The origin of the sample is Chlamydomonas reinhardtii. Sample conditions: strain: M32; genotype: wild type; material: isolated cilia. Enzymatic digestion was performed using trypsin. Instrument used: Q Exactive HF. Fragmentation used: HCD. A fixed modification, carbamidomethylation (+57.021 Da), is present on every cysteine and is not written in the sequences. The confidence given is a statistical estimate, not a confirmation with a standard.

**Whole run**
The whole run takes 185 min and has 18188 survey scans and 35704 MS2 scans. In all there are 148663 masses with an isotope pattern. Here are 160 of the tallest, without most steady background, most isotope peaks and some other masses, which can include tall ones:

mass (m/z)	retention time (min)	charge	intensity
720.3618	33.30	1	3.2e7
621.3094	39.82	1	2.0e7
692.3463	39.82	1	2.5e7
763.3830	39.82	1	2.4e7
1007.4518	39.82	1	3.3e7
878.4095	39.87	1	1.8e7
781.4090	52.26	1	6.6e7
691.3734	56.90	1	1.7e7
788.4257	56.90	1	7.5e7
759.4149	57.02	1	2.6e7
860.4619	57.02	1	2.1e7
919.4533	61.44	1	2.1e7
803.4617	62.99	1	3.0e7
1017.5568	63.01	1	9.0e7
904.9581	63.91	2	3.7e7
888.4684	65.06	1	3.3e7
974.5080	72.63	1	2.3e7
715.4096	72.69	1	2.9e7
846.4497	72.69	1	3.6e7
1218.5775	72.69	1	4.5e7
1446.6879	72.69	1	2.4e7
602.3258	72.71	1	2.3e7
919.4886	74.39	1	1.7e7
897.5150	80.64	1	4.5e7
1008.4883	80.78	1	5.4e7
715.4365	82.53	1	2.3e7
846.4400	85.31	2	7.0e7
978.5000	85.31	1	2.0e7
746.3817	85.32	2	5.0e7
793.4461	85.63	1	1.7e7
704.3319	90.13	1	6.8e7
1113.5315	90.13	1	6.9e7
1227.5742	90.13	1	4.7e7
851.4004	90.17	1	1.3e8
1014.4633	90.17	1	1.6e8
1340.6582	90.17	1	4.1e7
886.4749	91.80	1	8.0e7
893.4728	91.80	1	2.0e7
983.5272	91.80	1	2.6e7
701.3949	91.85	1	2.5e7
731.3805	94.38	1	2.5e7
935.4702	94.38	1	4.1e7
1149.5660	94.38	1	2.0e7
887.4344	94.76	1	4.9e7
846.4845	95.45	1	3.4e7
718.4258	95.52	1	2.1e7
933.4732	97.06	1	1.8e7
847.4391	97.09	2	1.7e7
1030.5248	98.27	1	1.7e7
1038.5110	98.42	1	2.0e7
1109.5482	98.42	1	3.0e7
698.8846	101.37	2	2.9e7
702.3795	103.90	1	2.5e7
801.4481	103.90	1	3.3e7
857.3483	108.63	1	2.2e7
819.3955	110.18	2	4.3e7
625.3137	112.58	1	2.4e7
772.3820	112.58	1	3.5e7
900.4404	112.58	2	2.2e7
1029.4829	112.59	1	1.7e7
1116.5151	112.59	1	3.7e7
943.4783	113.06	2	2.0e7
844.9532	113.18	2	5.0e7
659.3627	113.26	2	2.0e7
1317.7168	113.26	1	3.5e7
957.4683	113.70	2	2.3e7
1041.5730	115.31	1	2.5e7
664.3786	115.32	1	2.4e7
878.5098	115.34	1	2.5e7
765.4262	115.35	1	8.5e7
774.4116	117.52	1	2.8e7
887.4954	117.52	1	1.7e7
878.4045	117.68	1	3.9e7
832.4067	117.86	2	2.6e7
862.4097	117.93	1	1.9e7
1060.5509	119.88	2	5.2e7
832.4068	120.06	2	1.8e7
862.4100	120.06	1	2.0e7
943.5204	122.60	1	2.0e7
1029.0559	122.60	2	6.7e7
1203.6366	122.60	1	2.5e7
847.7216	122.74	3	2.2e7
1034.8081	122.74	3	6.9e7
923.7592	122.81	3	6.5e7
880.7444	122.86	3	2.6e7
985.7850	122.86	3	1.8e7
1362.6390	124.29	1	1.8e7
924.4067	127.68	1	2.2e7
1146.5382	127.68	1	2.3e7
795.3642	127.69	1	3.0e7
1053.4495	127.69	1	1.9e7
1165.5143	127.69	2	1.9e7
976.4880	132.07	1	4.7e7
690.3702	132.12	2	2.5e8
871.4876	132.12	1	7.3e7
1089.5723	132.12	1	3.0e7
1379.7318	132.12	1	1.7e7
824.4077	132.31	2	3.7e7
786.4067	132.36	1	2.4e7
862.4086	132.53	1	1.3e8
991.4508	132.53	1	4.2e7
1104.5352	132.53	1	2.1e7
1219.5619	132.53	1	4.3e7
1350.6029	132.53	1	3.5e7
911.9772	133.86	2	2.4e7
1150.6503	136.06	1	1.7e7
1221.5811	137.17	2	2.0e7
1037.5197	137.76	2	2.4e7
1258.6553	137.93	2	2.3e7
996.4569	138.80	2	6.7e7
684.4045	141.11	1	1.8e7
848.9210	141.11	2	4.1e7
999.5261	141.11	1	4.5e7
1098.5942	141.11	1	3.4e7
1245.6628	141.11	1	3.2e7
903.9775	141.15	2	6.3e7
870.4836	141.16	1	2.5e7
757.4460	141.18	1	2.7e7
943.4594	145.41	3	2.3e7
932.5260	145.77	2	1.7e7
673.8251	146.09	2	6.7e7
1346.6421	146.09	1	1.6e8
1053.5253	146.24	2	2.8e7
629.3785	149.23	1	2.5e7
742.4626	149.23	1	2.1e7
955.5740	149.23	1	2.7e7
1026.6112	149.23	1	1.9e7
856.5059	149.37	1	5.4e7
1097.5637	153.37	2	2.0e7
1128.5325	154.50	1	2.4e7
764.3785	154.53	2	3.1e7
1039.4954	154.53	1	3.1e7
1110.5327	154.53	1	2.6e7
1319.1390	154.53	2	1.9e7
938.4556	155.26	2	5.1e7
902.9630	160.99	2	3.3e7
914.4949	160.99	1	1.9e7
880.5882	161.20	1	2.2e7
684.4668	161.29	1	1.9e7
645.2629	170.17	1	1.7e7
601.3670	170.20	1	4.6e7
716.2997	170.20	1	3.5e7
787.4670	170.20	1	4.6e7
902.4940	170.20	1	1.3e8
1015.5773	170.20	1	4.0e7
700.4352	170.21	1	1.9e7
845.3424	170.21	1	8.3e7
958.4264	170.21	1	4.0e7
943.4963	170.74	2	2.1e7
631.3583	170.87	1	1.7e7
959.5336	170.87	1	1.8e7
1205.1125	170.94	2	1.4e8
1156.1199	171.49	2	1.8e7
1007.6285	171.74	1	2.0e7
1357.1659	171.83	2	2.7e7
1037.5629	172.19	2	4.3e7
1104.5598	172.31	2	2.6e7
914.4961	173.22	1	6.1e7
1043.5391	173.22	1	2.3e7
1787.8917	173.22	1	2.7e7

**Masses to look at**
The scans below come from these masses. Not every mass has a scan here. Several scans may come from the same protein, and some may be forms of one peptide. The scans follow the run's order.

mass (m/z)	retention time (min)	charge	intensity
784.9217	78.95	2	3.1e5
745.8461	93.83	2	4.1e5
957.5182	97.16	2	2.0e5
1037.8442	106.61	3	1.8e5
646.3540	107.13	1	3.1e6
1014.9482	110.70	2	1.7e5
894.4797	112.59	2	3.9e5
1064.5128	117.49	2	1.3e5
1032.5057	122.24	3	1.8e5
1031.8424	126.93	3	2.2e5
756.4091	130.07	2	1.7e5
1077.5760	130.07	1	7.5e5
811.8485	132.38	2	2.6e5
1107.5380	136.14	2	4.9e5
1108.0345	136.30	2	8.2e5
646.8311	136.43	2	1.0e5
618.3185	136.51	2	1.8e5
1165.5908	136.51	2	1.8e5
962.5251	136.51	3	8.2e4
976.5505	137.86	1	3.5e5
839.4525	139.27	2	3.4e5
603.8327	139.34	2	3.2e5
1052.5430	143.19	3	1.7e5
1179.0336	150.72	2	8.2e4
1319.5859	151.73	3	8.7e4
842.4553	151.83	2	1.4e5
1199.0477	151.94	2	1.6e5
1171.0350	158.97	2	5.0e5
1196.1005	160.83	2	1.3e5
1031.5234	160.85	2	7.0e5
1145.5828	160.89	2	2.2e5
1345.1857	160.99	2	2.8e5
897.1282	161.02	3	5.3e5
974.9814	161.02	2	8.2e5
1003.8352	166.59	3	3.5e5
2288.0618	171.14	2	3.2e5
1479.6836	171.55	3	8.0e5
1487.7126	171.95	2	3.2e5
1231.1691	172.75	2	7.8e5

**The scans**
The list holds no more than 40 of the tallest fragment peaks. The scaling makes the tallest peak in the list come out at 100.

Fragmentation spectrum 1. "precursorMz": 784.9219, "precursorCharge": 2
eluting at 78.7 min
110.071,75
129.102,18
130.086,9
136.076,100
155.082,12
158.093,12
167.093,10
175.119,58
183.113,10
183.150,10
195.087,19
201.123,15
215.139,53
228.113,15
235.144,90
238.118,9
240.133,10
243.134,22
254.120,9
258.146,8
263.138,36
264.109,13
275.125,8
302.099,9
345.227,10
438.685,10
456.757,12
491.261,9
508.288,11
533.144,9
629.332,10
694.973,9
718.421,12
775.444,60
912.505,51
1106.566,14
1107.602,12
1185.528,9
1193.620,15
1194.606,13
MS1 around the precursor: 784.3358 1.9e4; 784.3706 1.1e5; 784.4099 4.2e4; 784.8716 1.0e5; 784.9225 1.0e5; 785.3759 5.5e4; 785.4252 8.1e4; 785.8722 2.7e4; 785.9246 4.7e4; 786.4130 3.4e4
Peak annotations: y1 +R = 175.12 | y3 +GL = 345.23 | y4 +Y = 508.29 | y6 +PI = 718.42 | y7 +G = 775.44 | y8 +H = 912.51 | y8^2 = 456.76 | y11 +SGH = 1193.62 | b2 +YV = 263.14 | y1-NH3 = 158.09 | y4-NH3 = 491.26 | a2 = 235.14 | internal-GP = 155.08 | internal-GH-CO = 167.09 | internal-LS-H2O = 183.11 | internal-GH = 195.09 | internal-LS = 201.12 | internal-LSG-H2O = 240.13 | internal-LSG = 258.15 | internal-HH = 275.13 | Imm-H = 110.07 | Imm-Y = 136.08
Top candidate: YVLSGHHGPIYGLR, very high
From: Dynein, 70 kDa intermediate chain, flagellar outer arm (ODA6, P27766)

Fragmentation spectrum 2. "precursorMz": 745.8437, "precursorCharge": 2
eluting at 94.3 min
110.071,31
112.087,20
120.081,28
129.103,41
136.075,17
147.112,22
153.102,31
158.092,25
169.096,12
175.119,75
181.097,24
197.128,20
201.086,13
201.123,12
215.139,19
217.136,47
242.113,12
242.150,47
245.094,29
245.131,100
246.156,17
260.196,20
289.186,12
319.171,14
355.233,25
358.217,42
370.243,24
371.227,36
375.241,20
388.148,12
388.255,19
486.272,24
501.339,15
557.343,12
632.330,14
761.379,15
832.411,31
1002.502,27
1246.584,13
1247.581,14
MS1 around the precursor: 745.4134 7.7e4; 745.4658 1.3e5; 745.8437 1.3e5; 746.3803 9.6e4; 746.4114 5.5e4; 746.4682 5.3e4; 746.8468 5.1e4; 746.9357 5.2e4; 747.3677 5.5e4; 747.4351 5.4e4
Peak annotations: y1 +R = 175.12 | y3 +SG = 319.17 | y6 +AIE = 632.33 | y7 +E = 761.38 | y8 +A = 832.41 | y10 +GL = 1002.50 | y12 +ED = 1246.58 | b2 +PM(+15.99) = 245.09 | y1-NH3 = 158.09 | b2-CH4SO = 181.10 | internal-GLA = 242.15 | Imm-R-NH3 = 112.09 | y12 iso1 = 1247.58
Top candidate: PM(+15.99)EDGLAEAIESGR, very high
From: Elongation factor Tu, chloroplastic (CHLRE_12g516200v5, A8JHX9)

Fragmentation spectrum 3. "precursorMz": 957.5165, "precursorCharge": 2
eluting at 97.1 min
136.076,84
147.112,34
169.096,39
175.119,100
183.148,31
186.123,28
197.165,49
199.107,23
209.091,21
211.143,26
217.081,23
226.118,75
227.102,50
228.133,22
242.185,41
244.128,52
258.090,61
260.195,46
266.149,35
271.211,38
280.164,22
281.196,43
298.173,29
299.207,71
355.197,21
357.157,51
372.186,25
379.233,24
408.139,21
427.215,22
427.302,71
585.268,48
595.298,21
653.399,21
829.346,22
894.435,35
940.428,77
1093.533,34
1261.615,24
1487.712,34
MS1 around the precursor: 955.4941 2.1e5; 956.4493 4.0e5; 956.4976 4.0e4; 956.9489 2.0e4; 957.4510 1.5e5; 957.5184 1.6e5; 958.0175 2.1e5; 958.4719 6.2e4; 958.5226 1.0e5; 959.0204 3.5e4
Peak annotations: y2 +KL = 260.20 | y9 = 1093.53 | y11 +PA = 1261.62 | y13 +PE = 1487.71 | b2 +KG = 186.12 | b3 +L = 299.21 | b4 +K = 427.30 | b6 +PE = 653.40 | y2-H2O = 242.19 | b2-NH3 = 169.10 | b3-H2O = 281.20 | a3 = 271.21 | internal-PAP = 266.15 | internal-PLS-H2O = 280.16 | internal-PLS = 298.17 | internal-KPE = 355.20 | internal-PAPL = 379.23 | internal-YED = 408.14 | internal-PLSE = 427.22 | Imm-Y = 136.08
Top candidate: KGLKPEPAPLSEYEDKL, high
From: Elongation factor Tu, chloroplastic (CHLRE_12g516200v5, A8JHX9)

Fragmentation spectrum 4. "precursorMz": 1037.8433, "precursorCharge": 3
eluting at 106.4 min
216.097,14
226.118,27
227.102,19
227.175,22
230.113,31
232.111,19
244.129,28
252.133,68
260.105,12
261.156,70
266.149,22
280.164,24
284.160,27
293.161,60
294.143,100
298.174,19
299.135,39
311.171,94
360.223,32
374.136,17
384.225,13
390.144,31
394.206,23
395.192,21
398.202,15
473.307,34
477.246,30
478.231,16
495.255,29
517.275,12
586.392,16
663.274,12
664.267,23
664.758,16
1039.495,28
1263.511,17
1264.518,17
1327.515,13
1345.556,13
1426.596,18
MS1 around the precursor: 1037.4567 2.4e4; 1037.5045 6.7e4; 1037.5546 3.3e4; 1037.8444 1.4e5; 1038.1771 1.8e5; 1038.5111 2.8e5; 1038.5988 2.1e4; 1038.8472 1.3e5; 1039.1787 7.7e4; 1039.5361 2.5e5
Peak annotations: y2 +NK = 261.16 | y3 +V = 360.22 | y4 +L = 473.31 | y5 +I = 586.39 | b3 +NPV = 311.17 | y2-NH3 = 244.13 | b3-H2O = 293.16 | b3-NH3 = 294.14 | b4-H2O = 394.21 | b4-NH3 = 395.19 | b5-H2O = 495.26 | internal-NT = 216.10 | internal-PE = 227.10 | internal-IL = 227.18 | internal-TQ = 230.11 | internal-CV-CO = 232.11 | internal-CV = 260.11 | internal-PVT-H2O = 280.16 | internal-PVT = 298.17 | internal-PEM(+15.99) = 374.14 | internal-TQC = 390.14
Top candidate: NPVTTVTQCVPEM(+15.99)SEHEANTNAVILVNK, low
From: Dynein, 70 kDa intermediate chain, flagellar outer arm (ODA6, P27766), if the peptide is right

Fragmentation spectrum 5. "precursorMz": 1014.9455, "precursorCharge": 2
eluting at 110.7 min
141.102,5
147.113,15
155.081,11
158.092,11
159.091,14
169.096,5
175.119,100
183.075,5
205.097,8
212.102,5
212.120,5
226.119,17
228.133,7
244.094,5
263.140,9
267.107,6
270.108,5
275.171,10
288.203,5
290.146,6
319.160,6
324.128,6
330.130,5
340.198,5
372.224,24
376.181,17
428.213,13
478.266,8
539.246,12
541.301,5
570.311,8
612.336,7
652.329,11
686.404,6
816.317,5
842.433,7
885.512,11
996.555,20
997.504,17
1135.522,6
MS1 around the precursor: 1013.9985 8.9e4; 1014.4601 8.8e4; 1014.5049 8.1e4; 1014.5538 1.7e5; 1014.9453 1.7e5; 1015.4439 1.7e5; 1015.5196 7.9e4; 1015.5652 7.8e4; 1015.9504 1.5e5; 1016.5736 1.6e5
Peak annotations: y1 +K = 147.11 | y3 +GA = 275.17 | y4 +P = 372.22 | b7 = 816.32 | Imm-W = 159.09
Top candidate: FTDEHGEVCPANWNPGAK, low
From: Peroxiredoxin (CHLRE_02g114600v5, A8I2V3), if the peptide is right

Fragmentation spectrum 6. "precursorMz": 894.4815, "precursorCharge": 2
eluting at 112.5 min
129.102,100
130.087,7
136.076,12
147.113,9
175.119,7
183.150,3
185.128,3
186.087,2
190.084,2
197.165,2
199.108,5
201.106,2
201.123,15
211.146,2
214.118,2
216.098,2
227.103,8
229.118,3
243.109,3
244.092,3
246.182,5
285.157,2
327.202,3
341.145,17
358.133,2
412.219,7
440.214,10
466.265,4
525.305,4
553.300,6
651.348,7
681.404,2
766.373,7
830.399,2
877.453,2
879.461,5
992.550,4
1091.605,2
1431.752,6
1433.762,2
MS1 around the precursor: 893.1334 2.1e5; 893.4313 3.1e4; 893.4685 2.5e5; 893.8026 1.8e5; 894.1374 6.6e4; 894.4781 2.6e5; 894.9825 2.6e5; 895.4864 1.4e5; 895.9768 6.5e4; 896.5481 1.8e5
Peak annotations: y1 +K = 147.11 | y2 +V = 246.18 | y4 +GY = 466.27 | y6 +GQ = 651.35 | y7 +D = 766.37 | y8 +I = 879.46 | y9 +L = 992.55 | y10 +V = 1091.61 | y13 +PEN = 1431.75 | b2 +DL = 229.12 | y1-H2O = 129.10 | y1-NH3 = 130.09 | a2 = 201.12 | internal-GQG = 243.11 | internal-NVL = 327.20 | internal-PEN = 341.15 | internal-DGQG = 358.13 | internal-PENV = 440.21 | internal-PENVL = 553.30 | Imm-Y = 136.08
Top candidate: DLKPENVLIDGQGYVK, very high
From: cGMP-dependent protein kinase (CHLRE_12g493250v5, A8JDQ7)

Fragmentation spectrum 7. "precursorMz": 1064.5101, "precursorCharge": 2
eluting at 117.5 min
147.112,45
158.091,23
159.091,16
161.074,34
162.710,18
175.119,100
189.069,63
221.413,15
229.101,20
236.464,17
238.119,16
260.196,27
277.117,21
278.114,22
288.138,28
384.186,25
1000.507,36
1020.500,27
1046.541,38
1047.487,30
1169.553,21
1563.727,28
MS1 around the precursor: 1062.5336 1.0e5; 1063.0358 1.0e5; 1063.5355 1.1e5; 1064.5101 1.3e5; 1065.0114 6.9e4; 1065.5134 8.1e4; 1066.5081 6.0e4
Peak annotations: y1 +K = 147.11 | y2 +I = 260.20 | b2 +GM = 189.07 | b3 +V = 288.14 | a2 = 161.07
Top candidate: GMVFEEMQRPGTPMYNIK, high
From: Elongation factor Tu, chloroplastic (CHLRE_12g516200v5, A8JHX9)

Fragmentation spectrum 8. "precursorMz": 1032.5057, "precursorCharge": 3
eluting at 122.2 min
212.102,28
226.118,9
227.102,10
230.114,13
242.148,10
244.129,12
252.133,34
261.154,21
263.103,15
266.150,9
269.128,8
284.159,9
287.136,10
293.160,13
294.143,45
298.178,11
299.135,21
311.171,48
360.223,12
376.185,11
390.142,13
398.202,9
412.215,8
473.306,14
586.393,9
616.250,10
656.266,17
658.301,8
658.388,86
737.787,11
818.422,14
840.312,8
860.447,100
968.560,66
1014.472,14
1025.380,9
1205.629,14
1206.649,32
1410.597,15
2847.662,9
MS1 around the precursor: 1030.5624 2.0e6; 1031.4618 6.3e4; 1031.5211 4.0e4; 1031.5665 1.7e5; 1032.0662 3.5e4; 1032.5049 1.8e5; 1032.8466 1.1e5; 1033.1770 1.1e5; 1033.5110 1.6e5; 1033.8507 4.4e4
Peak annotations: y2 +NK = 261.15 | y3 +V = 360.22 | y4 +L = 473.31 | y5 +I = 586.39 | b2 +NP = 212.10 | b3 +V = 311.17 | b4 +T = 412.22 | y2-NH3 = 244.13 | b3-H2O = 293.16 | b3-NH3 = 294.14 | internal-ANT = 287.14 | internal-TQC = 390.14
Top candidate: NPVTTVTQCVPEMSEHEANTNAVILVNK, high
From: Dynein, 70 kDa intermediate chain, flagellar outer arm (ODA6, P27766)

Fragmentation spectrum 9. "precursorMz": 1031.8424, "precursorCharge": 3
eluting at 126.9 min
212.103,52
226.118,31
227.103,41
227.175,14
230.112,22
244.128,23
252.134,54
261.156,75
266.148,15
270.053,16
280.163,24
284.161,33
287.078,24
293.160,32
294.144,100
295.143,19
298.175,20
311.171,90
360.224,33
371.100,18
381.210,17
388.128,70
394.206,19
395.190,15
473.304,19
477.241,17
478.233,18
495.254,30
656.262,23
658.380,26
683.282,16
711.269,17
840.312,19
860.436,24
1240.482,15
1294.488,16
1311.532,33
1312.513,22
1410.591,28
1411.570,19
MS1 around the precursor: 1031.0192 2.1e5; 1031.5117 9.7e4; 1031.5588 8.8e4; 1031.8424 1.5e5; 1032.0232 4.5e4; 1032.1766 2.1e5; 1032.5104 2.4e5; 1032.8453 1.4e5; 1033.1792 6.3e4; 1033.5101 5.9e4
Peak annotations: y2 +NK = 261.16 | y3 +V = 360.22 | y4 +L = 473.30 | b2 +NP = 212.10 | b3 +V = 311.17 | b5 +TT(-18.01) = 495.25 | y2-NH3 = 244.13 | b3-H2O = 293.16 | b3-NH3 = 294.14 | b4-H2O = 394.21 | b4-NH3 = 395.19 | b5-H2O = 477.24 | b5-NH3 = 478.23 | internal-PE = 227.10 | internal-IL = 227.18 | internal-TQ = 230.11 | internal-VTT(-18.01)-H2O = 266.15 | internal-PVT-H2O = 280.16 | internal-VTT(-18.01) = 284.16 | internal-PVT = 298.18 | internal-PVTT(-18.01) = 381.21
Top candidate: NPVTT(-18.01)VTQCVPEM(+15.99)SEHEANTNAVILVNK, very low; alternatively NPVT(-18.01)TVTQCVPEM(+15.99)SEHEANTNAVILVNK, very low
From: Dynein, 70 kDa intermediate chain, flagellar outer arm (ODA6, P27766), if the peptide is right

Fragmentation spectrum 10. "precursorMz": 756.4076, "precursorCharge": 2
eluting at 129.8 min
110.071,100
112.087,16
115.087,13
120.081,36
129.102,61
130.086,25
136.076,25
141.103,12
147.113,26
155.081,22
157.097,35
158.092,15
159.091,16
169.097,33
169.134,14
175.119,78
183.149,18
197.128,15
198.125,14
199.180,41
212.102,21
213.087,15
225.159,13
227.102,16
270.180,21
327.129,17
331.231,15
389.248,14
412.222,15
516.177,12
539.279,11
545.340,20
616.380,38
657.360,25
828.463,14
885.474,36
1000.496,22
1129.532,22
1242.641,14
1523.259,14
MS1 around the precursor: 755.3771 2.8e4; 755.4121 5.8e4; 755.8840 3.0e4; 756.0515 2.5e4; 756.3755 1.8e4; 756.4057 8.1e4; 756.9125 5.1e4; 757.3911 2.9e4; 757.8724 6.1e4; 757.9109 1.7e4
Peak annotations: y1 +R = 175.12 | y3 +TL = 389.25 | y5 +GV = 545.34 | y6 +A = 616.38 | y8 +PD = 828.46 | y9 +G = 885.47 | y10 +D = 1000.50 | y11 +E = 1129.53 | y12 +I = 1242.64 | b2 +GV = 157.10 | b3 +L = 270.18 | y1-NH3 = 158.09 | a2 = 129.10 | Imm-R-NH3 = 112.09
Top candidate: GVLIEDGPDAGVTLR, very high
From: Peroxiredoxin (CHLRE_02g114600v5, A8I2V3)

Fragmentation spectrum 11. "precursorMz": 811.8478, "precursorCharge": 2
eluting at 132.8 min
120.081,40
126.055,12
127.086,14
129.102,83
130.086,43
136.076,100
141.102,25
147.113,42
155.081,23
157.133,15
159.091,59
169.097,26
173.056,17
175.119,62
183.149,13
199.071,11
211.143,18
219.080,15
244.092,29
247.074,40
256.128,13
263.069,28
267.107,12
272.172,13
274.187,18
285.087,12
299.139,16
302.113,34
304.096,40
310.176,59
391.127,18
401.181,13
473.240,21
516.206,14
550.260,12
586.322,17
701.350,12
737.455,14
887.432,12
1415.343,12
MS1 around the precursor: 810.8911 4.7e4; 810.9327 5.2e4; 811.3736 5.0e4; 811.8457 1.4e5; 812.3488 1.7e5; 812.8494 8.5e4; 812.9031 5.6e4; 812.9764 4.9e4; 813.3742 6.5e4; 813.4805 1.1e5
Peak annotations: y1 +K = 147.11 | y2 +Y = 310.18 | y3 +Y = 473.24 | y4 +L = 586.32 | y5 +D = 701.35 | y6 +W = 887.43 | b2 +MD = 247.07 | b3 +G = 304.10 | y1-H2O = 129.10 | y1-NH3 = 130.09 | a2 = 219.08 | internal-DG = 173.06 | internal-DGA = 244.09 | internal-M(+15.99)D = 263.07 | internal-WD = 302.11 | internal-DGAM(+15.99) = 391.13 | internal-DVW = 401.18 | internal-DVWD = 516.21 | Imm-Y = 136.08 | Imm-W = 159.09
Top candidate: MDGAM(+15.99)DVWDLYYK, high; alternatively M(+15.99)DGAMDVWDLYYK, very low
From: Dynein, 70 kDa intermediate chain, flagellar outer arm (ODA6, P27766)

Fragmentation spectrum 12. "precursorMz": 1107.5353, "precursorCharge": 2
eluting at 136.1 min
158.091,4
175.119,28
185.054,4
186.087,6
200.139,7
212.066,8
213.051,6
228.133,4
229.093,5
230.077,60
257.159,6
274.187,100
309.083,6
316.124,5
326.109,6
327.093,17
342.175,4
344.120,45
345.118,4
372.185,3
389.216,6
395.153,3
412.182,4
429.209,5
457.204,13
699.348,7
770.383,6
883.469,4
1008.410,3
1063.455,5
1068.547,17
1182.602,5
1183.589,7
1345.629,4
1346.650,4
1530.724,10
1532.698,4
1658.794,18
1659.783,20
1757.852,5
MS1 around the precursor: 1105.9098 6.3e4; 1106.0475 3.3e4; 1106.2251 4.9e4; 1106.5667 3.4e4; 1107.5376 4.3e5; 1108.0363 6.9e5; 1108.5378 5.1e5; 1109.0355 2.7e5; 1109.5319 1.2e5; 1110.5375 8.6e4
Peak annotations: y1 +R = 175.12 | y2 +V = 274.19 | y3 +D = 389.22 | y5 +YF = 699.35 | y6 +A = 770.38 | y7 +L = 883.47 | y9 +GQ = 1068.55 | y13 = 1530.72 | y15 +GA = 1658.79 | y16 +V = 1757.85 | b2 +DN = 230.08 | b3 +N = 344.12 | b4 +L = 457.20 | y1-NH3 = 158.09 | y2-NH3 = 257.16 | y3-NH3 = 372.19 | b2-H2O = 212.07 | b2-NH3 = 213.05 | b3-H2O = 326.11 | b3-NH3 = 327.09 | a3 = 316.12 | a4 = 429.21 | internal-GQ = 186.09 | internal-NL-CO = 200.14 | internal-NL = 228.13 | internal-NN = 229.09 | internal-NNL = 342.18 | y15 iso1 = 1659.78
Top candidate: DNNLVGAGQYNGQLAYFDVR, very high
From: Dynein, 70 kDa intermediate chain, flagellar outer arm (ODA6, P27766)

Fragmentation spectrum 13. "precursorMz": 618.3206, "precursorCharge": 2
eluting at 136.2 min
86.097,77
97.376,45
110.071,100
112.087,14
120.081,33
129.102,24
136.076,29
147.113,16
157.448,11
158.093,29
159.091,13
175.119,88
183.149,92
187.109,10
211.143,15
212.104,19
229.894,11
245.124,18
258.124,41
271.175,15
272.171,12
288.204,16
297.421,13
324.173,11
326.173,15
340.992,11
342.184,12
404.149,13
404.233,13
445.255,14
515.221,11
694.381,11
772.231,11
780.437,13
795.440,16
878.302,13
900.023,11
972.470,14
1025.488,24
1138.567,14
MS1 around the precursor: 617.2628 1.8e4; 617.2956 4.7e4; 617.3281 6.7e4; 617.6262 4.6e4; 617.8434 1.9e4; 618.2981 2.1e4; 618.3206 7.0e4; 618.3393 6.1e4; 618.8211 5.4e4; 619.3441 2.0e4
Peak annotations: y1 +R = 175.12 | y2 +I = 288.20 | y6 = 694.38 | y7 +T = 795.44 | y9 +DD = 1025.49 | y10 +L = 1138.57 | b2 +PL = 211.14 | b3 +D = 326.17 | y1-NH3 = 158.09 | y2-NH3 = 271.18 | a2 = 183.15 | Imm-L/I = 86.10 | Imm-R-NH3 = 112.09 | Imm-Y = 136.08
Top candidate: PLDDTYATAIR, very high
From: Elongation factor Tu, chloroplastic (CHLRE_12g516200v5, A8JHX9)

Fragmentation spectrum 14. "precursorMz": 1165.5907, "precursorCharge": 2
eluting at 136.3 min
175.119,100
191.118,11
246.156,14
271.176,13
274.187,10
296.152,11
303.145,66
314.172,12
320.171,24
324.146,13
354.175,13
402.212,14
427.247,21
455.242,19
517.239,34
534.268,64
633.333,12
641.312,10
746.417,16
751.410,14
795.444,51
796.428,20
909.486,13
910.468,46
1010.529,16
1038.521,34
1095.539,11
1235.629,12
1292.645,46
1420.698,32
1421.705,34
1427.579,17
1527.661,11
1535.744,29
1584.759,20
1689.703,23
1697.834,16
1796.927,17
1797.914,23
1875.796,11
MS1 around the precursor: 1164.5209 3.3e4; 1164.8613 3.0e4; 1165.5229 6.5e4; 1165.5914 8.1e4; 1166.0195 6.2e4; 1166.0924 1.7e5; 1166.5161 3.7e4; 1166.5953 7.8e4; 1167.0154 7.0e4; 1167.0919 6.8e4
Against scan 13, this peptide measures about 1094.54 Da heavier. The two peak together, so the shorter may have broken off the longer in the ion source. Shared peaks include scan 13's y1 and y7. Shifted by that mass: that scan's b3 to 1420.70 (b12 here).
Peak annotations: y1 +R = 175.12 | y7 = 795.44 | y8 +D = 910.47 | y11 +PLD = 1235.63 | y12 +G = 1292.65 | y13 +E = 1421.71 | y14 +Y = 1584.76 | y15 +L = 1697.83 | y16 +V = 1796.93 | b2 +YR = 320.17 | b4 +VD = 534.27 | b5 +V = 633.33 | b6 +L = 746.42 | b7 +Y = 909.49 | b8 +E = 1038.52 | b9 +G = 1095.54 | b12 +PLD = 1420.70 | b13 +D = 1535.74 | y2-NH3 = 271.18 | b2-NH3 = 303.15 | b3-NH3 = 402.21 | b4-NH3 = 517.24 | a8 = 1010.53 | internal-VDV = 314.17
Top candidate: YRVDVLYEGPLDDTYATAIR, very high
From: Elongation factor Tu, chloroplastic (CHLRE_12g516200v5, A8JHX9)
Apparently also in the isolation window: AFVHWYVGEGMEEGEFSEAR, charge 2, m/z 1165.51; its peaks: y2 = 246.16 | b4 = 455.24 | y13 = 1427.58 | y15 = 1689.70 | y16 = 1875.80

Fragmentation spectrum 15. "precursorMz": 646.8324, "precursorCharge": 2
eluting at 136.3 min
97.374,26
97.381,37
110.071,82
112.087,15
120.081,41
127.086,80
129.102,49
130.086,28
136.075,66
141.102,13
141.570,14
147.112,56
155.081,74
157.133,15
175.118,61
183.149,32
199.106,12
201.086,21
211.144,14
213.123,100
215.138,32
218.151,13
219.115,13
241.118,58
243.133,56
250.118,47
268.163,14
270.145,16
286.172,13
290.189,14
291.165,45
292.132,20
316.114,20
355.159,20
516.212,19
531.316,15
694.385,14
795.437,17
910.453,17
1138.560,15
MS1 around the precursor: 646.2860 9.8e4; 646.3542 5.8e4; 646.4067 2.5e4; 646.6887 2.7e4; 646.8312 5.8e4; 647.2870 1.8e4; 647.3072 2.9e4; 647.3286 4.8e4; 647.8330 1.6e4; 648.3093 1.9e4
Against scan 13, this peptide measures about 57.02 Da heavier. Recurring here: scan 13's y1, y6, y7 and y10. Moved by the same mass: scan 13's b2 to 268.16 (b3 here).
Peak annotations: y1 +R = 175.12 | y5 = 531.32 | y6 +Y = 694.39 | y7 +T = 795.44 | y8 +D = 910.45 | y10 +LD = 1138.56 | b2 +GP = 155.08 | b3 +L = 268.16 | a2 = 127.09 | internal-TAI = 286.17 | Imm-R-NH3 = 112.09 | Imm-Y = 136.08
Top candidate: GPLDDTYATAIR, very high
From: Elongation factor Tu, chloroplastic (CHLRE_12g516200v5, A8JHX9)

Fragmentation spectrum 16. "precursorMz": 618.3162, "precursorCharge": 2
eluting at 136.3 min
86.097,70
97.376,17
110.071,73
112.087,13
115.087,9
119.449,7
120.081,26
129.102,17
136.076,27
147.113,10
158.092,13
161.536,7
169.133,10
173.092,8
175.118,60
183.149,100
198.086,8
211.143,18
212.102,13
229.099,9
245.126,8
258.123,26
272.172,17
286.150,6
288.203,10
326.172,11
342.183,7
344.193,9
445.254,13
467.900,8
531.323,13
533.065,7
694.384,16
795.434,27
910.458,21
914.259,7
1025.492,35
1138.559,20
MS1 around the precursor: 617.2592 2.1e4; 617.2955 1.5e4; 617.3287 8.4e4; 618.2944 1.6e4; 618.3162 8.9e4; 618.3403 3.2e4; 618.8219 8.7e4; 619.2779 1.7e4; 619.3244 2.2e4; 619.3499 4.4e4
Same precursor as scan 13 and at about the same time. The peaks in common include scan 13's b2, b3, y1, y2, y6, y7, y9 and y10.
Peak annotations: y1 +R = 175.12 | y2 +I = 288.20 | y5 +ATA = 531.32 | y6 +Y = 694.38 | y7 +T = 795.43 | y8 +D = 910.46 | y9 +D = 1025.49 | y10 +L = 1138.56 | b2 +PL = 211.14 | b3 +D = 326.17 | y1-NH3 = 158.09 | a2 = 183.15 | internal-AT = 173.09 | Imm-L/I = 86.10 | Imm-R-NH3 = 112.09 | Imm-Y = 136.08
Top candidate: PLDDTYATAIR, very high
From: Elongation factor Tu, chloroplastic (CHLRE_12g516200v5, A8JHX9)

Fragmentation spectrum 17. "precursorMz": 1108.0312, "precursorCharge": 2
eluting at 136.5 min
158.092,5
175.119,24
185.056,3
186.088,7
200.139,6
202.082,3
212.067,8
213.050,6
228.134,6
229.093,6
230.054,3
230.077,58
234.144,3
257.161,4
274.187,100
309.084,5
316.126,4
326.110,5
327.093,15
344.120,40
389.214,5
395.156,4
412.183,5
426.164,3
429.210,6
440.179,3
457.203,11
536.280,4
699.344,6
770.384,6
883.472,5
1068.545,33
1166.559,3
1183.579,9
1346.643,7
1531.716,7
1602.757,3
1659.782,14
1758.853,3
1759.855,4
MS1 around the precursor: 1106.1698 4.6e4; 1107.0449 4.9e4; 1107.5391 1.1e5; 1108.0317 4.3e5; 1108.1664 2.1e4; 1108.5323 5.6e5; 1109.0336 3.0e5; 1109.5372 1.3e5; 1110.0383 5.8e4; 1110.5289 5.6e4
Compared with scan 12, this peptide measures about 0.99 Da heavier. Shared peaks include scan 12's b4, y1, y2, y3, y5, y6, y7 and y9. Shifted by that mass: scan 12's y13 to 1531.72, y15 to 1659.78, y16 to 1758.85.
Peak annotations: y1 +R = 175.12 | y2 +V = 274.19 | y3 +D = 389.21 | y4 +F = 536.28 | y5 +Y = 699.34 | y6 +A = 770.38 | y7 +L = 883.47 | y9 +GQ = 1068.55 | y10 +N(+0.98) = 1183.58 | y11 +Y = 1346.64 | y13 +GQ = 1531.72 | y14 +A = 1602.76 | y15 +G = 1659.78 | y16 +V = 1758.85 | b2 +DN = 230.08 | b3 +N = 344.12 | b4 +L = 457.20 | y1-NH3 = 158.09 | y2-NH3 = 257.16 | y10-NH3 = 1166.56 | b2-H2O = 212.07 | b2-NH3 = 213.05 | b3-H2O = 326.11 | b3-NH3 = 327.09 | b4-NH3 = 440.18 | a2 = 202.08 | a3 = 316.13 | a4 = 429.21 | internal-GQ = 186.09 | internal-NL-CO = 200.14 | internal-NL = 228.13 | internal-NN = 229.09 | internal-YFD = 426.16 | y16 iso1 = 1759.86
Top candidate: DNNLVGAGQYN(+0.98)GQLAYFDVR, very high
From: Dynein, 70 kDa intermediate chain, flagellar outer arm (ODA6, P27766)

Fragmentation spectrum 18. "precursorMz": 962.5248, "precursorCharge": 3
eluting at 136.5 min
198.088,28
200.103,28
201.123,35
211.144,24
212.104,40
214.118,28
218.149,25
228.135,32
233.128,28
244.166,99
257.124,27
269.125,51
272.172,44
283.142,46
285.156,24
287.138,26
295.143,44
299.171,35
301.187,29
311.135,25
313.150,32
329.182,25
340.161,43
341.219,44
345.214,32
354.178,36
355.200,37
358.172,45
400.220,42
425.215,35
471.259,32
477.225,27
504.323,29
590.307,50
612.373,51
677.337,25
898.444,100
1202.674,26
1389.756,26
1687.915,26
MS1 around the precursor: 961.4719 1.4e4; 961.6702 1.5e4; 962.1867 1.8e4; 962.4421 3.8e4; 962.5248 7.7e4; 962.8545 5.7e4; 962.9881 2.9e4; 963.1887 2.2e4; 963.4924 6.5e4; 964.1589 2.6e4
Peak annotations: y2 +PK = 244.17 | y3 +T = 345.21 | y6 +PAV = 612.37 | y15 = 1389.76 | y18 +AQV = 1687.92 | b3 +AAG = 200.10 | b4 +S = 287.14 | b5 +A = 358.17 | b6 +I = 471.26 | b4-H2O = 269.13 | b5-H2O = 340.16 | internal-PGG = 212.10 | internal-AAA = 214.12 | internal-NAA = 257.12 | internal-AAAA = 285.16 | internal-AIN = 299.17 | internal-QVT = 329.18 | internal-AQVT = 400.22 | internal-PGGGHA = 477.23
Top candidate: AAGSAINAAAAASAVAQVTSPGGGHALPAVTPK with an M+1 precursor, high; alternatively AAGSAIN(+0.98)AAAAASAVAQVTSPGGGHALPAVTPK, very low
From: Protein kinase domain-containing protein (CHLRE_17g700133v5, A0A2K3CNV4)

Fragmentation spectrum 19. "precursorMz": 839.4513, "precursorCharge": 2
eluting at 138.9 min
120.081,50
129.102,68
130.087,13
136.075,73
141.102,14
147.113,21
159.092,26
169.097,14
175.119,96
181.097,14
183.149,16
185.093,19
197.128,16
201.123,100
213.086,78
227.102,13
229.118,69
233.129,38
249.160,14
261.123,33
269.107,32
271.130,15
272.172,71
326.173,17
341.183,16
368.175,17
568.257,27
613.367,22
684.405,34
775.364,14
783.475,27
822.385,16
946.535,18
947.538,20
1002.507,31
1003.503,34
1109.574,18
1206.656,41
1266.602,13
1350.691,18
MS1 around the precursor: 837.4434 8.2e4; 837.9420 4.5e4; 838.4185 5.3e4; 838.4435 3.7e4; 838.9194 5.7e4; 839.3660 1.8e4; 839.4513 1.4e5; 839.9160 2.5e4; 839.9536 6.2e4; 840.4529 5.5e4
Peak annotations: y1 +R = 175.12 | y5 = 613.37 | y6 +A = 684.41 | y7 +V = 783.48 | y8 +Y = 946.54 | y10 +PY = 1206.66 | b2 +DL = 229.12 | a2 = 201.12 | internal-PEV = 326.17 | internal-VGSP = 341.18 | Imm-Y = 136.08 | y8 iso1 = 947.54
Top candidate: DLVGSPYYVAPEVLR, very high
From: Calcium-dependent protein kinase (CrCDPK1, A8IHF4)

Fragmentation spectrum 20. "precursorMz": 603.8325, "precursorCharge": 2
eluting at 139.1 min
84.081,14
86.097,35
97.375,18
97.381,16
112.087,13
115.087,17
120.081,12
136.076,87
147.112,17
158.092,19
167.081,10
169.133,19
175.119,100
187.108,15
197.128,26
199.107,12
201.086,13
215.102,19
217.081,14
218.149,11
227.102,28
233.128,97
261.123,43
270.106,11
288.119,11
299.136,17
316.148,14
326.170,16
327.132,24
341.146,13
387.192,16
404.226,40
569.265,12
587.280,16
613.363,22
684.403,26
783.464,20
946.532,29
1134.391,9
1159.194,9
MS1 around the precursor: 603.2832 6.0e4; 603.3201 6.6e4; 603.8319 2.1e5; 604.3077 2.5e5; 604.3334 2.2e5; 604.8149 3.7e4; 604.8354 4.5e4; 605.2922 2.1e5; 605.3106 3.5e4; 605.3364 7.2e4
Compared with scan 19, the neutral mass is about 471.24 Da lighter. The peaks in common include scan 19's y1, y5, y6, y7 and y8.
Peak annotations: y1 +R = 175.12 | y5 = 613.36 | y6 +A = 684.40 | y7 +V = 783.46 | y8 +Y = 946.53 | b2 +PY = 261.12 | y1-NH3 = 158.09 | a2 = 233.13 | internal-PE-CO = 199.11 | internal-PE = 227.10 | internal-YY-CO = 299.14 | internal-PEV = 326.17 | internal-YY = 327.13 | Imm-L/I = 86.10 | Imm-R-NH3 = 112.09 | Imm-Y = 136.08
Top candidate: PYYVAPEVLR, very high
From: Calcium-dependent protein kinase (CrCDPK1, A8IHF4)

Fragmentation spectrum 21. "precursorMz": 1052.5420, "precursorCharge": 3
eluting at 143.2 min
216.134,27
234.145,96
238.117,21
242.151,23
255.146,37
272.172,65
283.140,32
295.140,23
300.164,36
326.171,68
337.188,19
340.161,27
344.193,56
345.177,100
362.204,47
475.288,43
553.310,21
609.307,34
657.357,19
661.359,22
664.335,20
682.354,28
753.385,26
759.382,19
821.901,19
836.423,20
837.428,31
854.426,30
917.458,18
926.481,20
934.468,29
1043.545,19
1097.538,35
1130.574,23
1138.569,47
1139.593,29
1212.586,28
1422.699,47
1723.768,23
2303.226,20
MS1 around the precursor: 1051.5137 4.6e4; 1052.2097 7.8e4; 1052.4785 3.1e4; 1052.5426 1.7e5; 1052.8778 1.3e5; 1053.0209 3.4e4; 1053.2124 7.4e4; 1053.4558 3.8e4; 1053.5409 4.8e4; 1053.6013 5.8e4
Peak annotations: y2 +SK = 234.15 | y3 +Q = 362.20 | y4 +L = 475.29 | y5 +W = 661.36 | b3 +KGN = 300.16 | b6 +GPV = 553.31 | b7 +E = 682.35 | b8 +A = 753.39 | b9 +T = 854.43 | b21^2 = 1138.57 | y2-H2O = 216.13 | y3-H2O = 344.19 | y3-NH3 = 345.18 | b3-NH3 = 283.14 | b4-NH3 = 340.16 | b7-H2O = 664.34 | b9-H2O = 836.42 | b10-NH3 = 934.47 | a3 = 272.17 | internal-LQ = 242.15 | internal-PVE = 326.17 | b9-H2O iso1 = 837.43
Top candidate: KGNGPVEATPIDISHRDPIYDFAWLQSK with an M+1 precursor, high
From: Dynein, 70 kDa intermediate chain, flagellar outer arm (ODA6, P27766)

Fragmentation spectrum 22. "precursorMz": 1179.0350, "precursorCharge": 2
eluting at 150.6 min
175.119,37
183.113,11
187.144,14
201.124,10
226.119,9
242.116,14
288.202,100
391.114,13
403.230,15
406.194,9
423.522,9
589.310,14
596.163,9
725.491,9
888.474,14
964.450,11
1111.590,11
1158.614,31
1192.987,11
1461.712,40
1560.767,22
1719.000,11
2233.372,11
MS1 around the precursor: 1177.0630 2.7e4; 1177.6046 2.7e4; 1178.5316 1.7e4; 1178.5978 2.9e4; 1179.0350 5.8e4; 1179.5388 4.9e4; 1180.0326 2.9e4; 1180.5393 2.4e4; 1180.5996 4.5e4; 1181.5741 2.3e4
Peak annotations: y1 +R = 175.12 | y2 +L = 288.20 | y3 +D = 403.23 | y4 +W = 589.31 | y6 +LW = 888.47 | y9 +GNV = 1158.61 | y12 +STD = 1461.71 | y13 +V = 1560.77 | b3-H2O = 242.12 | internal-TV-H2O = 183.11 | internal-TV = 201.12
Top candidate: TGTECM(+15.99)TVSTDGNVLWWDLR, high
From: Dynein, 70 kDa intermediate chain, flagellar outer arm (ODA6, P27766)

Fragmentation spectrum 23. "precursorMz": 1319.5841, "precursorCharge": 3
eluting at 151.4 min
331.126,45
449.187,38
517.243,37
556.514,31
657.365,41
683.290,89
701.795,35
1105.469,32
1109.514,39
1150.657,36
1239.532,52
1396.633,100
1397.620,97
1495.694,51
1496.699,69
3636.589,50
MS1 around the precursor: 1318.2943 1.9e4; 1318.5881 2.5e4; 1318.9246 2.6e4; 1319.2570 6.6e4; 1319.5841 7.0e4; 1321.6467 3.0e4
Peak annotations: y3 +CNR = 449.19 | y5 +FS = 683.29 | y9 = 1109.51 | y12 +GTE = 1396.63 | y13 +V = 1495.69 | b3 +NSE = 331.13 | y13 iso1 = 1496.70
Top candidate: NSETTVGGVCLEYDTNAGPTN(+0.98)FMVGTEQGQIFSCNR with an M+2 precursor, very low; alternatively NSETTVGGVCLEYDTN(+0.98)AGPTNFMVGTEQGQIFSCNR with an M+2 precursor, very low; alternatively NSETTVGGVCLEYDTNAGPTNFMVGTEQGQIFSCNR with an M+3 precursor, very low
From: Dynein, 70 kDa intermediate chain, flagellar outer arm (ODA6, P27766), if the peptide is right

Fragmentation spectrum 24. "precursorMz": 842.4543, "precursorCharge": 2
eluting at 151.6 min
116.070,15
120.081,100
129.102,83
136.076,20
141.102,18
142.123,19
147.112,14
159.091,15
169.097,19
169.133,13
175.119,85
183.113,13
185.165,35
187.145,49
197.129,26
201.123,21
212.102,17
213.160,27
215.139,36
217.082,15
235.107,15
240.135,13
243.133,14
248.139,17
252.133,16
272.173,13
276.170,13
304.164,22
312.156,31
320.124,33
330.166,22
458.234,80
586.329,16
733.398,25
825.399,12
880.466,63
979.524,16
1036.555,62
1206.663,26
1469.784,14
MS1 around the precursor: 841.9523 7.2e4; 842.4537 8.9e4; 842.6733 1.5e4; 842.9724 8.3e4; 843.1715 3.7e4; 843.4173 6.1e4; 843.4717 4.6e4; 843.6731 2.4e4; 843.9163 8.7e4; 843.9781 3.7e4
Peak annotations: y1 +R = 175.12 | y2 +E = 304.16 | y4 +PG = 458.23 | y5 +K = 586.33 | y6 +F = 733.40 | y7 +F = 880.47 | y9 +GV = 1036.56 | y11 +GL = 1206.66 | b2 +LT = 215.14 | b3 +D = 330.17 | b2-H2O = 197.13 | b3-H2O = 312.16 | a2 = 187.15 | internal-TD = 217.08 | internal-FK = 276.17 | internal-DFG = 320.12 | Imm-F = 120.08
Top candidate: LTDFGLGVFFKPGER with an M+1 precursor, very high
From: Calcium-dependent protein kinase (CrCDPK1, A8IHF4)

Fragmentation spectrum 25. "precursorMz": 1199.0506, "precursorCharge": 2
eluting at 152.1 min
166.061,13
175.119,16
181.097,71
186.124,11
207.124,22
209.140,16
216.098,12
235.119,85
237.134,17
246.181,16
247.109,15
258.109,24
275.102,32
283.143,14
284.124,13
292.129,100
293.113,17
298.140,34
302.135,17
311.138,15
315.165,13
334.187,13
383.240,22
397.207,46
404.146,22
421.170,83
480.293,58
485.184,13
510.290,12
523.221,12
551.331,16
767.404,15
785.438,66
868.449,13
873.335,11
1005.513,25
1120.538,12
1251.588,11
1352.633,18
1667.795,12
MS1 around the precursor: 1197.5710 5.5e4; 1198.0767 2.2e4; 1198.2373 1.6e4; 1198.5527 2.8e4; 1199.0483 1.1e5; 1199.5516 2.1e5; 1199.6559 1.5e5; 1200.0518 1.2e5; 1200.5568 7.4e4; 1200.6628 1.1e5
Peak annotations: y2 +VK = 246.18 | y3 +H = 383.24 | y4 +P = 480.29 | y5 +A = 551.33 | y7 +SE = 767.40 | y8 +T = 868.45 | y9 +H = 1005.51 | y10 +D = 1120.54 | y11 +M = 1251.59 | y12 +T = 1352.63 | b2 +YQ = 292.13 | b3 +E = 421.17 | b2-NH3 = 275.10 | b3-NH3 = 404.15 | internal-PH-CO = 207.12 | internal-HV-CO = 209.14 | internal-TN = 216.10 | internal-PH = 235.12 | internal-HV = 237.13 | internal-QE = 258.11 | internal-YF-CO = 283.14 | internal-EY = 293.11 | internal-EAP = 298.14 | internal-YF = 311.14 | internal-TNV = 315.17 | internal-PHV = 334.19 | internal-TMDH = 485.18
Top candidate: YQEYFTNVTMDHTSEAPHVK, very high
From: Dynein, 70 kDa intermediate chain, flagellar outer arm (ODA6, P27766)

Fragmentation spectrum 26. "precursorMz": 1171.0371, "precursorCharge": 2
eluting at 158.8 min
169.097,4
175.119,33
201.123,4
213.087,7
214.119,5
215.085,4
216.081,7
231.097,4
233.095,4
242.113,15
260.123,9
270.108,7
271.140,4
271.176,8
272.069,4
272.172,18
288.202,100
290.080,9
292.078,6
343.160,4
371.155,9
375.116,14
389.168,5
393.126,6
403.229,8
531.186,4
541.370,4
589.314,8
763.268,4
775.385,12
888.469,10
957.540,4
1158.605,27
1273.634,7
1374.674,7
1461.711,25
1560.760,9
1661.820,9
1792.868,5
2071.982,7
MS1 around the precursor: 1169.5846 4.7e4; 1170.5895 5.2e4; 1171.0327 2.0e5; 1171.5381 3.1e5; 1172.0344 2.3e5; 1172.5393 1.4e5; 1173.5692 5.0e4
Compared with scan 22, this peptide measures about 16.00 Da lighter. Shared peaks include that scan's y1, y2, y3, y4, y6, y9, y12 and y13.
Peak annotations: y1 +R = 175.12 | y2 +L = 288.20 | y3 +D = 403.23 | y4 +W = 589.31 | y5 +W = 775.39 | y6 +L = 888.47 | y9 +GNV = 1158.61 | y10 +D = 1273.63 | y11 +T = 1374.67 | y12 +S = 1461.71 | y13 +V = 1560.76 | y14 +T = 1661.82 | y15 +M = 1792.87 | b3 +TGT = 260.12 | b4 +E = 389.17 | y2-NH3 = 271.18 | b3-H2O = 242.11 | b4-H2O = 371.16 | b5-H2O = 531.19 | b7-H2O = 763.27 | internal-TV = 201.12 | internal-TE-H2O = 213.09 | internal-NV = 214.12 | internal-MT-H2O = 215.09 | internal-TE = 231.10 | internal-MT = 233.10 | internal-GNV = 271.14 | internal-EC-H2O = 272.07 | internal-EC = 290.08 | internal-CM = 292.08 | internal-CMT-H2O = 375.12 | internal-CMT = 393.13
Top candidate: TGTECMTVSTDGNVLWWDLR, very high
From: Dynein, 70 kDa intermediate chain, flagellar outer arm (ODA6, P27766)

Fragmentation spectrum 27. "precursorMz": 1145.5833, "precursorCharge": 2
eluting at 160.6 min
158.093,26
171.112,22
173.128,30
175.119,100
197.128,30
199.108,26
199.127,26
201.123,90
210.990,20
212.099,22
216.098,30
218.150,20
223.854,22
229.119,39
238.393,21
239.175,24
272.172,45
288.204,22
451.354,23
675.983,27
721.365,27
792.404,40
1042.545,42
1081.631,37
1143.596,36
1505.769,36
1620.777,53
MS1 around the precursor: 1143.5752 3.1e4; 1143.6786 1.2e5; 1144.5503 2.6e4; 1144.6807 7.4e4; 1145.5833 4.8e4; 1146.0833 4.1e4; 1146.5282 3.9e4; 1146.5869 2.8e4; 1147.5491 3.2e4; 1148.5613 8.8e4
Peak annotations: y1 +R = 175.12 | y2 +P = 272.17 | y6 = 721.37 | y7 +A = 792.40 | y9 +HL = 1042.55 | y10 +T = 1143.60 | y14 = 1620.78 | b2 +EV = 229.12 | y1-NH3 = 158.09 | a2 = 201.12 | internal-IG = 171.11 | internal-TP = 199.11 | internal-SQ = 216.10
Top candidate: EVIGASIDSQFTHLAFSNTPR, high
From: Peroxiredoxin (CHLRE_02g114600v5, A8I2V3)

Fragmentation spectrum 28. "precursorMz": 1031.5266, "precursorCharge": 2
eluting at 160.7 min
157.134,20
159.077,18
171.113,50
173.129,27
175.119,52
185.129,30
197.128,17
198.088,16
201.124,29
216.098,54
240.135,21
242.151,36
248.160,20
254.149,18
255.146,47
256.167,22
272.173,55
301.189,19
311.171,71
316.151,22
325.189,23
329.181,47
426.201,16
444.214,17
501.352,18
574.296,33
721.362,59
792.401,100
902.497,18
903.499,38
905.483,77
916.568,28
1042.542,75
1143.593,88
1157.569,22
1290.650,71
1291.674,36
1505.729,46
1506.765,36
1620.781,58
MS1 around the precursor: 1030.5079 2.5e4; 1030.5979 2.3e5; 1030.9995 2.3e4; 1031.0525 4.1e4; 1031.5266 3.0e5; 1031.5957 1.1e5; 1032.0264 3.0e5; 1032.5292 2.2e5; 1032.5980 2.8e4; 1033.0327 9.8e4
Relative to scan 27, the neutral mass is about 228.11 Da lighter. The peaks in common include that scan's y1, y2, y6, y7, y9, y10 and y14.
Peak annotations: y1 +R = 175.12 | y2 +P = 272.17 | y5 +SNT = 574.30 | y6 +F = 721.36 | y7 +A = 792.40 | y8 +L = 905.48 | y9 +H = 1042.54 | y10 +T = 1143.59 | y11 +F = 1290.65 | y13 +SQ = 1505.73 | y14 +D = 1620.78 | b2 +IG = 171.11 | b3 +A = 242.15 | b4 +S = 329.18 | b11 = 1157.57 | y2-NH3 = 255.15 | b4-H2O = 311.17 | a4 = 301.19 | internal-LA-CO = 157.13 | internal-AS = 159.08 | internal-SI-CO = 173.13 | internal-LA = 185.13 | internal-SQ-H2O = 198.09 | internal-SI = 201.12 | internal-SQ = 216.10 | internal-SID = 316.15
Top candidate: IGASIDSQFTHLAFSNTPR, very high
From: Peroxiredoxin (CHLRE_02g114600v5, A8I2V3)

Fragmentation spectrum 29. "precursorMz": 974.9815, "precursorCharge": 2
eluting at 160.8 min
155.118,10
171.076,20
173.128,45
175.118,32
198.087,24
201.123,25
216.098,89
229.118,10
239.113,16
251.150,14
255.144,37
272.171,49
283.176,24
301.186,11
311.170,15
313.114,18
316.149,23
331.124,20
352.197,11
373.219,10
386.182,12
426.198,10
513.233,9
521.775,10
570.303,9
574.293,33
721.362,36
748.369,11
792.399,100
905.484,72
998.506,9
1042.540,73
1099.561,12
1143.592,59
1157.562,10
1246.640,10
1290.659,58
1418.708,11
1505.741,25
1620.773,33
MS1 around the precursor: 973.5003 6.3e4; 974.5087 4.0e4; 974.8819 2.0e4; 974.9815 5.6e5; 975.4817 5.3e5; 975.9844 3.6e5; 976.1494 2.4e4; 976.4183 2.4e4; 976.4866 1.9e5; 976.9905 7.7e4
Against scan 28, this peptide measures about 113.09 Da lighter. Shared peaks include that scan's y6, y7, y8, y9, y10, y11, y13 and y14. Moved by the same mass: scan 28's b4 to 216.10 (b3 here).
Peak annotations: y1 +R = 175.12 | y2 +P = 272.17 | y3 +T = 373.22 | y5 +SN = 574.29 | y6 +F = 721.36 | y7 +A = 792.40 | y8 +L = 905.48 | y9 +H = 1042.54 | y9^2 = 521.78 | y10 +T = 1143.59 | y11 +F = 1290.66 | y12 +Q = 1418.71 | y13 +S = 1505.74 | y14 +D = 1620.77 | b3 +GAS = 216.10 | b11 = 1157.56 | y2-NH3 = 255.14 | b3-H2O = 198.09 | b4-H2O = 311.17 | b5-H2O = 426.20 | b6-H2O = 513.23 | internal-SI-CO = 173.13 | internal-SI = 201.12 | internal-ID = 229.12 | internal-TH = 239.11 | internal-HL = 251.15 | internal-DSQ-H2O = 313.11 | internal-SID = 316.15 | internal-DSQ = 331.12 | internal-THL = 352.20 | internal-FTH = 386.18
Top candidate: GASIDSQFTHLAFSNTPR, very high
From: Peroxiredoxin (CHLRE_02g114600v5, A8I2V3)

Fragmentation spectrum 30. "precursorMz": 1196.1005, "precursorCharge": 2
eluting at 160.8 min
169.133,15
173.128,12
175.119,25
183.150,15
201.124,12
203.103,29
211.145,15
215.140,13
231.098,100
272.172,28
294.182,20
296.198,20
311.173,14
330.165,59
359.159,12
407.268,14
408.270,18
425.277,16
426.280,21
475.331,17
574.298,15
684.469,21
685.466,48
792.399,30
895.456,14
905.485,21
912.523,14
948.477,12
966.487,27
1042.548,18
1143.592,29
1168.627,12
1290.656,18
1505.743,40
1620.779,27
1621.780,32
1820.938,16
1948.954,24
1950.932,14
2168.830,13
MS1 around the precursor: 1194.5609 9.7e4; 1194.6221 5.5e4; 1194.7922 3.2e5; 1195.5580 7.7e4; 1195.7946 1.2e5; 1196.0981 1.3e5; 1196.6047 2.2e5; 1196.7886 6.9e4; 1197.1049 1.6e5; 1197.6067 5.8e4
Relative to scan 27, this peptide measures about 101.03 Da heavier. The peaks in common include scan 27's y1, y2, y7, y9, y10 and y14.
Peak annotations: y1 +R = 175.12 | y2 +P = 272.17 | y5 +SNT = 574.30 | y7 +AF = 792.40 | y8 +L = 905.49 | y9 +H = 1042.55 | y10 +T = 1143.59 | y11 +F = 1290.66 | y13 +SQ = 1505.74 | y14 +D = 1620.78 | y18 = 1948.95 | b2 +TE = 231.10 | b3 +V = 330.17 | a2 = 203.10 | internal-SI-CO = 173.13 | internal-SI = 201.12 | y14 iso1 = 1621.78
Top candidate: TEVIGASIDSQFTHLAFSNTPR, very high
From: Peroxiredoxin (CHLRE_02g114600v5, A8I2V3)

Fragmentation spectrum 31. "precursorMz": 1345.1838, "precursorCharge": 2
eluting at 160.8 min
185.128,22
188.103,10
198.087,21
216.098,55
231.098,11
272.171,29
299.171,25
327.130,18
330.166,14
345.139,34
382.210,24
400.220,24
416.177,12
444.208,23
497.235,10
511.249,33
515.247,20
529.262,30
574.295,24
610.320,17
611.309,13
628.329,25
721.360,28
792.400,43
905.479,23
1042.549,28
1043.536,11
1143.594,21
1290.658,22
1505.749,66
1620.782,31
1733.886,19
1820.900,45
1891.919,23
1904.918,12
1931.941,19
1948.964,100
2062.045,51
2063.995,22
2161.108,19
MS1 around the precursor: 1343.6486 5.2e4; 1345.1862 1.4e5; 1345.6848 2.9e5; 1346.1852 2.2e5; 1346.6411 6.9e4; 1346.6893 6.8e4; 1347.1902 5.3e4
Compared with scan 30, the neutral mass is about 298.17 Da heavier. Shared peaks include scan 30's y7, y8, y9, y10, y11, y13, y14 and y18. Shifted by that mass: that scan's b2 to 529.26 (b5 here), b3 to 628.33 (b6 here).
Peak annotations: y2 +PR = 272.17 | y5 +SNT = 574.30 | y6 +F = 721.36 | y7 +A = 792.40 | y8 +L = 905.48 | y9 +H = 1042.55 | y10 +T = 1143.59 | y11 +F = 1290.66 | y13 +SQ = 1505.75 | y14 +D = 1620.78 | y15 +I = 1733.89 | y16 +S = 1820.90 | y17 +A = 1891.92 | y18 +G = 1948.96 | y19 +I = 2062.05 | y20 +V = 2161.11 | b2 +AI = 185.13 | b3 +N = 299.17 | b4 +T = 400.22 | b5 +E = 529.26 | b6 +V = 628.33 | y18-NH3 = 1931.94 | b4-H2O = 382.21 | b5-H2O = 511.25 | b6-H2O = 610.32 | b6-NH3 = 611.31 | internal-NT-CO = 188.10 | internal-NT-H2O = 198.09 | internal-NT = 216.10 | internal-TE = 231.10 | internal-NTE-H2O = 327.13 | internal-TEV = 330.17 | internal-NTE = 345.14 | internal-NTEV = 444.21
Top candidate: AINTEVIGASIDSQFTHLAFSNTPR, very high
From: Peroxiredoxin (CHLRE_02g114600v5, A8I2V3)

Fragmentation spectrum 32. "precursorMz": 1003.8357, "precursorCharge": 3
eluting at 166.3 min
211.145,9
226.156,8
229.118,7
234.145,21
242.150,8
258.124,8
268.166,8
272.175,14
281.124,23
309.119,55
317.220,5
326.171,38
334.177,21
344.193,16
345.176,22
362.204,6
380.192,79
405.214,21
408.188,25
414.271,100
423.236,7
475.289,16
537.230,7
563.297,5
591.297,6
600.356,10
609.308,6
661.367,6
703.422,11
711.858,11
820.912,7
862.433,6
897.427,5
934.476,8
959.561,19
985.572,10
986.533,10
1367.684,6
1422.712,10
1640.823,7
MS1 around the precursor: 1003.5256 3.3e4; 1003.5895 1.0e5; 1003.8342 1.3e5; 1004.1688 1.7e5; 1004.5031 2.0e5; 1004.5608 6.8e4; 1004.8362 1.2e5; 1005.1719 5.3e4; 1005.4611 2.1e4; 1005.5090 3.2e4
Peak annotations: y2 +SK = 234.15 | y3 +Q = 362.20 | y4 +L = 475.29 | y5 +W = 661.37 | b4 = 309.12 | b5 +V = 408.19 | b6 +E = 537.23 | y3-H2O = 344.19 | y3-NH3 = 345.18 | a4 = 281.12 | a5 = 380.19 | internal-PVE = 326.17
Top candidate: GN(-17.03)GPVEATPIDISHRDPIYDFAWLQSK, very low
From: Dynein, 70 kDa intermediate chain, flagellar outer arm (ODA6, P27766), if the peptide is right

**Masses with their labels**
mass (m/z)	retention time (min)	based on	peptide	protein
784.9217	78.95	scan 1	YVLSGHHGPIYGLR	ODA6
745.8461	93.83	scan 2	PM(+15.99)EDGLAEAIESGR	Elongation factor Tu, chloroplastic (A8JHX9)
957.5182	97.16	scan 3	KGLKPEPAPLSEYEDKL	Elongation factor Tu, chloroplastic (A8JHX9)
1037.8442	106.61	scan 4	NPVTTVTQCVPEM(+15.99)SEHEANTNAVILVNK (uncertain)	ODA6, if the peptide is right
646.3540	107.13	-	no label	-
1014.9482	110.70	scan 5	FTDEHGEVCPANWNPGAK (uncertain)	Peroxiredoxin (A8I2V3), if the peptide is right
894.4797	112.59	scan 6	DLKPENVLIDGQGYVK	cGMP-dependent protein kinase (A8JDQ7)
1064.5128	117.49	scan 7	GMVFEEMQRPGTPMYNIK	Elongation factor Tu, chloroplastic (A8JHX9)
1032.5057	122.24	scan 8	NPVTTVTQCVPEMSEHEANTNAVILVNK	ODA6
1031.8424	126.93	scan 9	NPVTT(-18.01)VTQCVPEM(+15.99)SEHEANTNAVILVNK (only a guess)	ODA6, if the peptide is right
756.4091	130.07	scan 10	GVLIEDGPDAGVTLR	Peroxiredoxin (A8I2V3)
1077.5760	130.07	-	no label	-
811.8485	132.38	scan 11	MDGAM(+15.99)DVWDLYYK (site uncertain)	ODA6
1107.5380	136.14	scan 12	DNNLVGAGQYNGQLAYFDVR	ODA6
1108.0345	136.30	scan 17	DNNLVGAGQYN(+0.98)GQLAYFDVR	ODA6
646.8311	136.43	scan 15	GPLDDTYATAIR	Elongation factor Tu, chloroplastic (A8JHX9)
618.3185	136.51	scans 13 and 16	PLDDTYATAIR	Elongation factor Tu, chloroplastic (A8JHX9)
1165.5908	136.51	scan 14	YRVDVLYEGPLDDTYATAIR	Elongation factor Tu, chloroplastic (A8JHX9)
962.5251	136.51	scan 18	AAGSAINAAAAASAVAQVTSPGGGHALPAVTPK with an M+1 precursor	Protein kinase domain-containing protein (A0A2K3CNV4)
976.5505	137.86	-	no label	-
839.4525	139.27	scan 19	DLVGSPYYVAPEVLR	CrCDPK1
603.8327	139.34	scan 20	PYYVAPEVLR	CrCDPK1
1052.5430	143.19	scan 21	KGNGPVEATPIDISHRDPIYDFAWLQSK with an M+1 precursor	ODA6
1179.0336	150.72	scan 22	TGTECM(+15.99)TVSTDGNVLWWDLR	ODA6
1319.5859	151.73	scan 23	NSETTVGGVCLEYDTNAGPTN(+0.98)FMVGTEQGQIFSCNR with an M+2 precursor (only a guess)	ODA6, if the peptide is right
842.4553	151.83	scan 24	LTDFGLGVFFKPGER with an M+1 precursor	CrCDPK1
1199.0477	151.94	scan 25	YQEYFTNVTMDHTSEAPHVK	ODA6
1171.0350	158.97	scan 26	TGTECMTVSTDGNVLWWDLR	ODA6
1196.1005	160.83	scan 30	TEVIGASIDSQFTHLAFSNTPR	Peroxiredoxin (A8I2V3)
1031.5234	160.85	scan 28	IGASIDSQFTHLAFSNTPR	Peroxiredoxin (A8I2V3)
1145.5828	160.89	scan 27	EVIGASIDSQFTHLAFSNTPR	Peroxiredoxin (A8I2V3)
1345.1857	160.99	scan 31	AINTEVIGASIDSQFTHLAFSNTPR	Peroxiredoxin (A8I2V3)
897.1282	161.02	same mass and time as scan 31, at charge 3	AINTEVIGASIDSQFTHLAFSNTPR	Peroxiredoxin (A8I2V3)
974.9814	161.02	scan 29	GASIDSQFTHLAFSNTPR	Peroxiredoxin (A8I2V3)
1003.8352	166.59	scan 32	GN(-17.03)GPVEATPIDISHRDPIYDFAWLQSK (only a guess)	ODA6, if the peptide is right
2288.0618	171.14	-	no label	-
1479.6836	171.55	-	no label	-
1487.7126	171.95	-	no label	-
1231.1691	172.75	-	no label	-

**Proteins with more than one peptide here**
- Scans 1, 8, 11, 12, 17, 21, 22, 25 and 26: 7 peptides of Dynein, 70 kDa intermediate chain, flagellar outer arm (ODA6, P27766). These scans cover residues 45-72, 130-149, 228-295, 356-369 and 427-439 of its 567 residues. Scans 4, 9, 23 and 32 may belong here too.
- Scans 2, 3, 7, 13, 14, 15 and 16: 6 peptides of Elongation factor Tu, chloroplastic (CHLRE_12g516200v5, A8JHX9). These scans cover residues 351-370, 595-608, 755-772 and 829-845 of its 845 residues.
- Scans 10, 27, 28, 29, 30 and 31: 6 peptides of Peroxiredoxin (CHLRE_02g114600v5, A8I2V3). These scans cover residues 64-88 and 113-127 of its 198 residues. Scan 5 may belong here too.
- Scans 19, 20 and 24: 3 peptides of Calcium-dependent protein kinase (CrCDPK1, A8IHF4). These scans cover residues 170-184 and 187-201 of its 484 residues.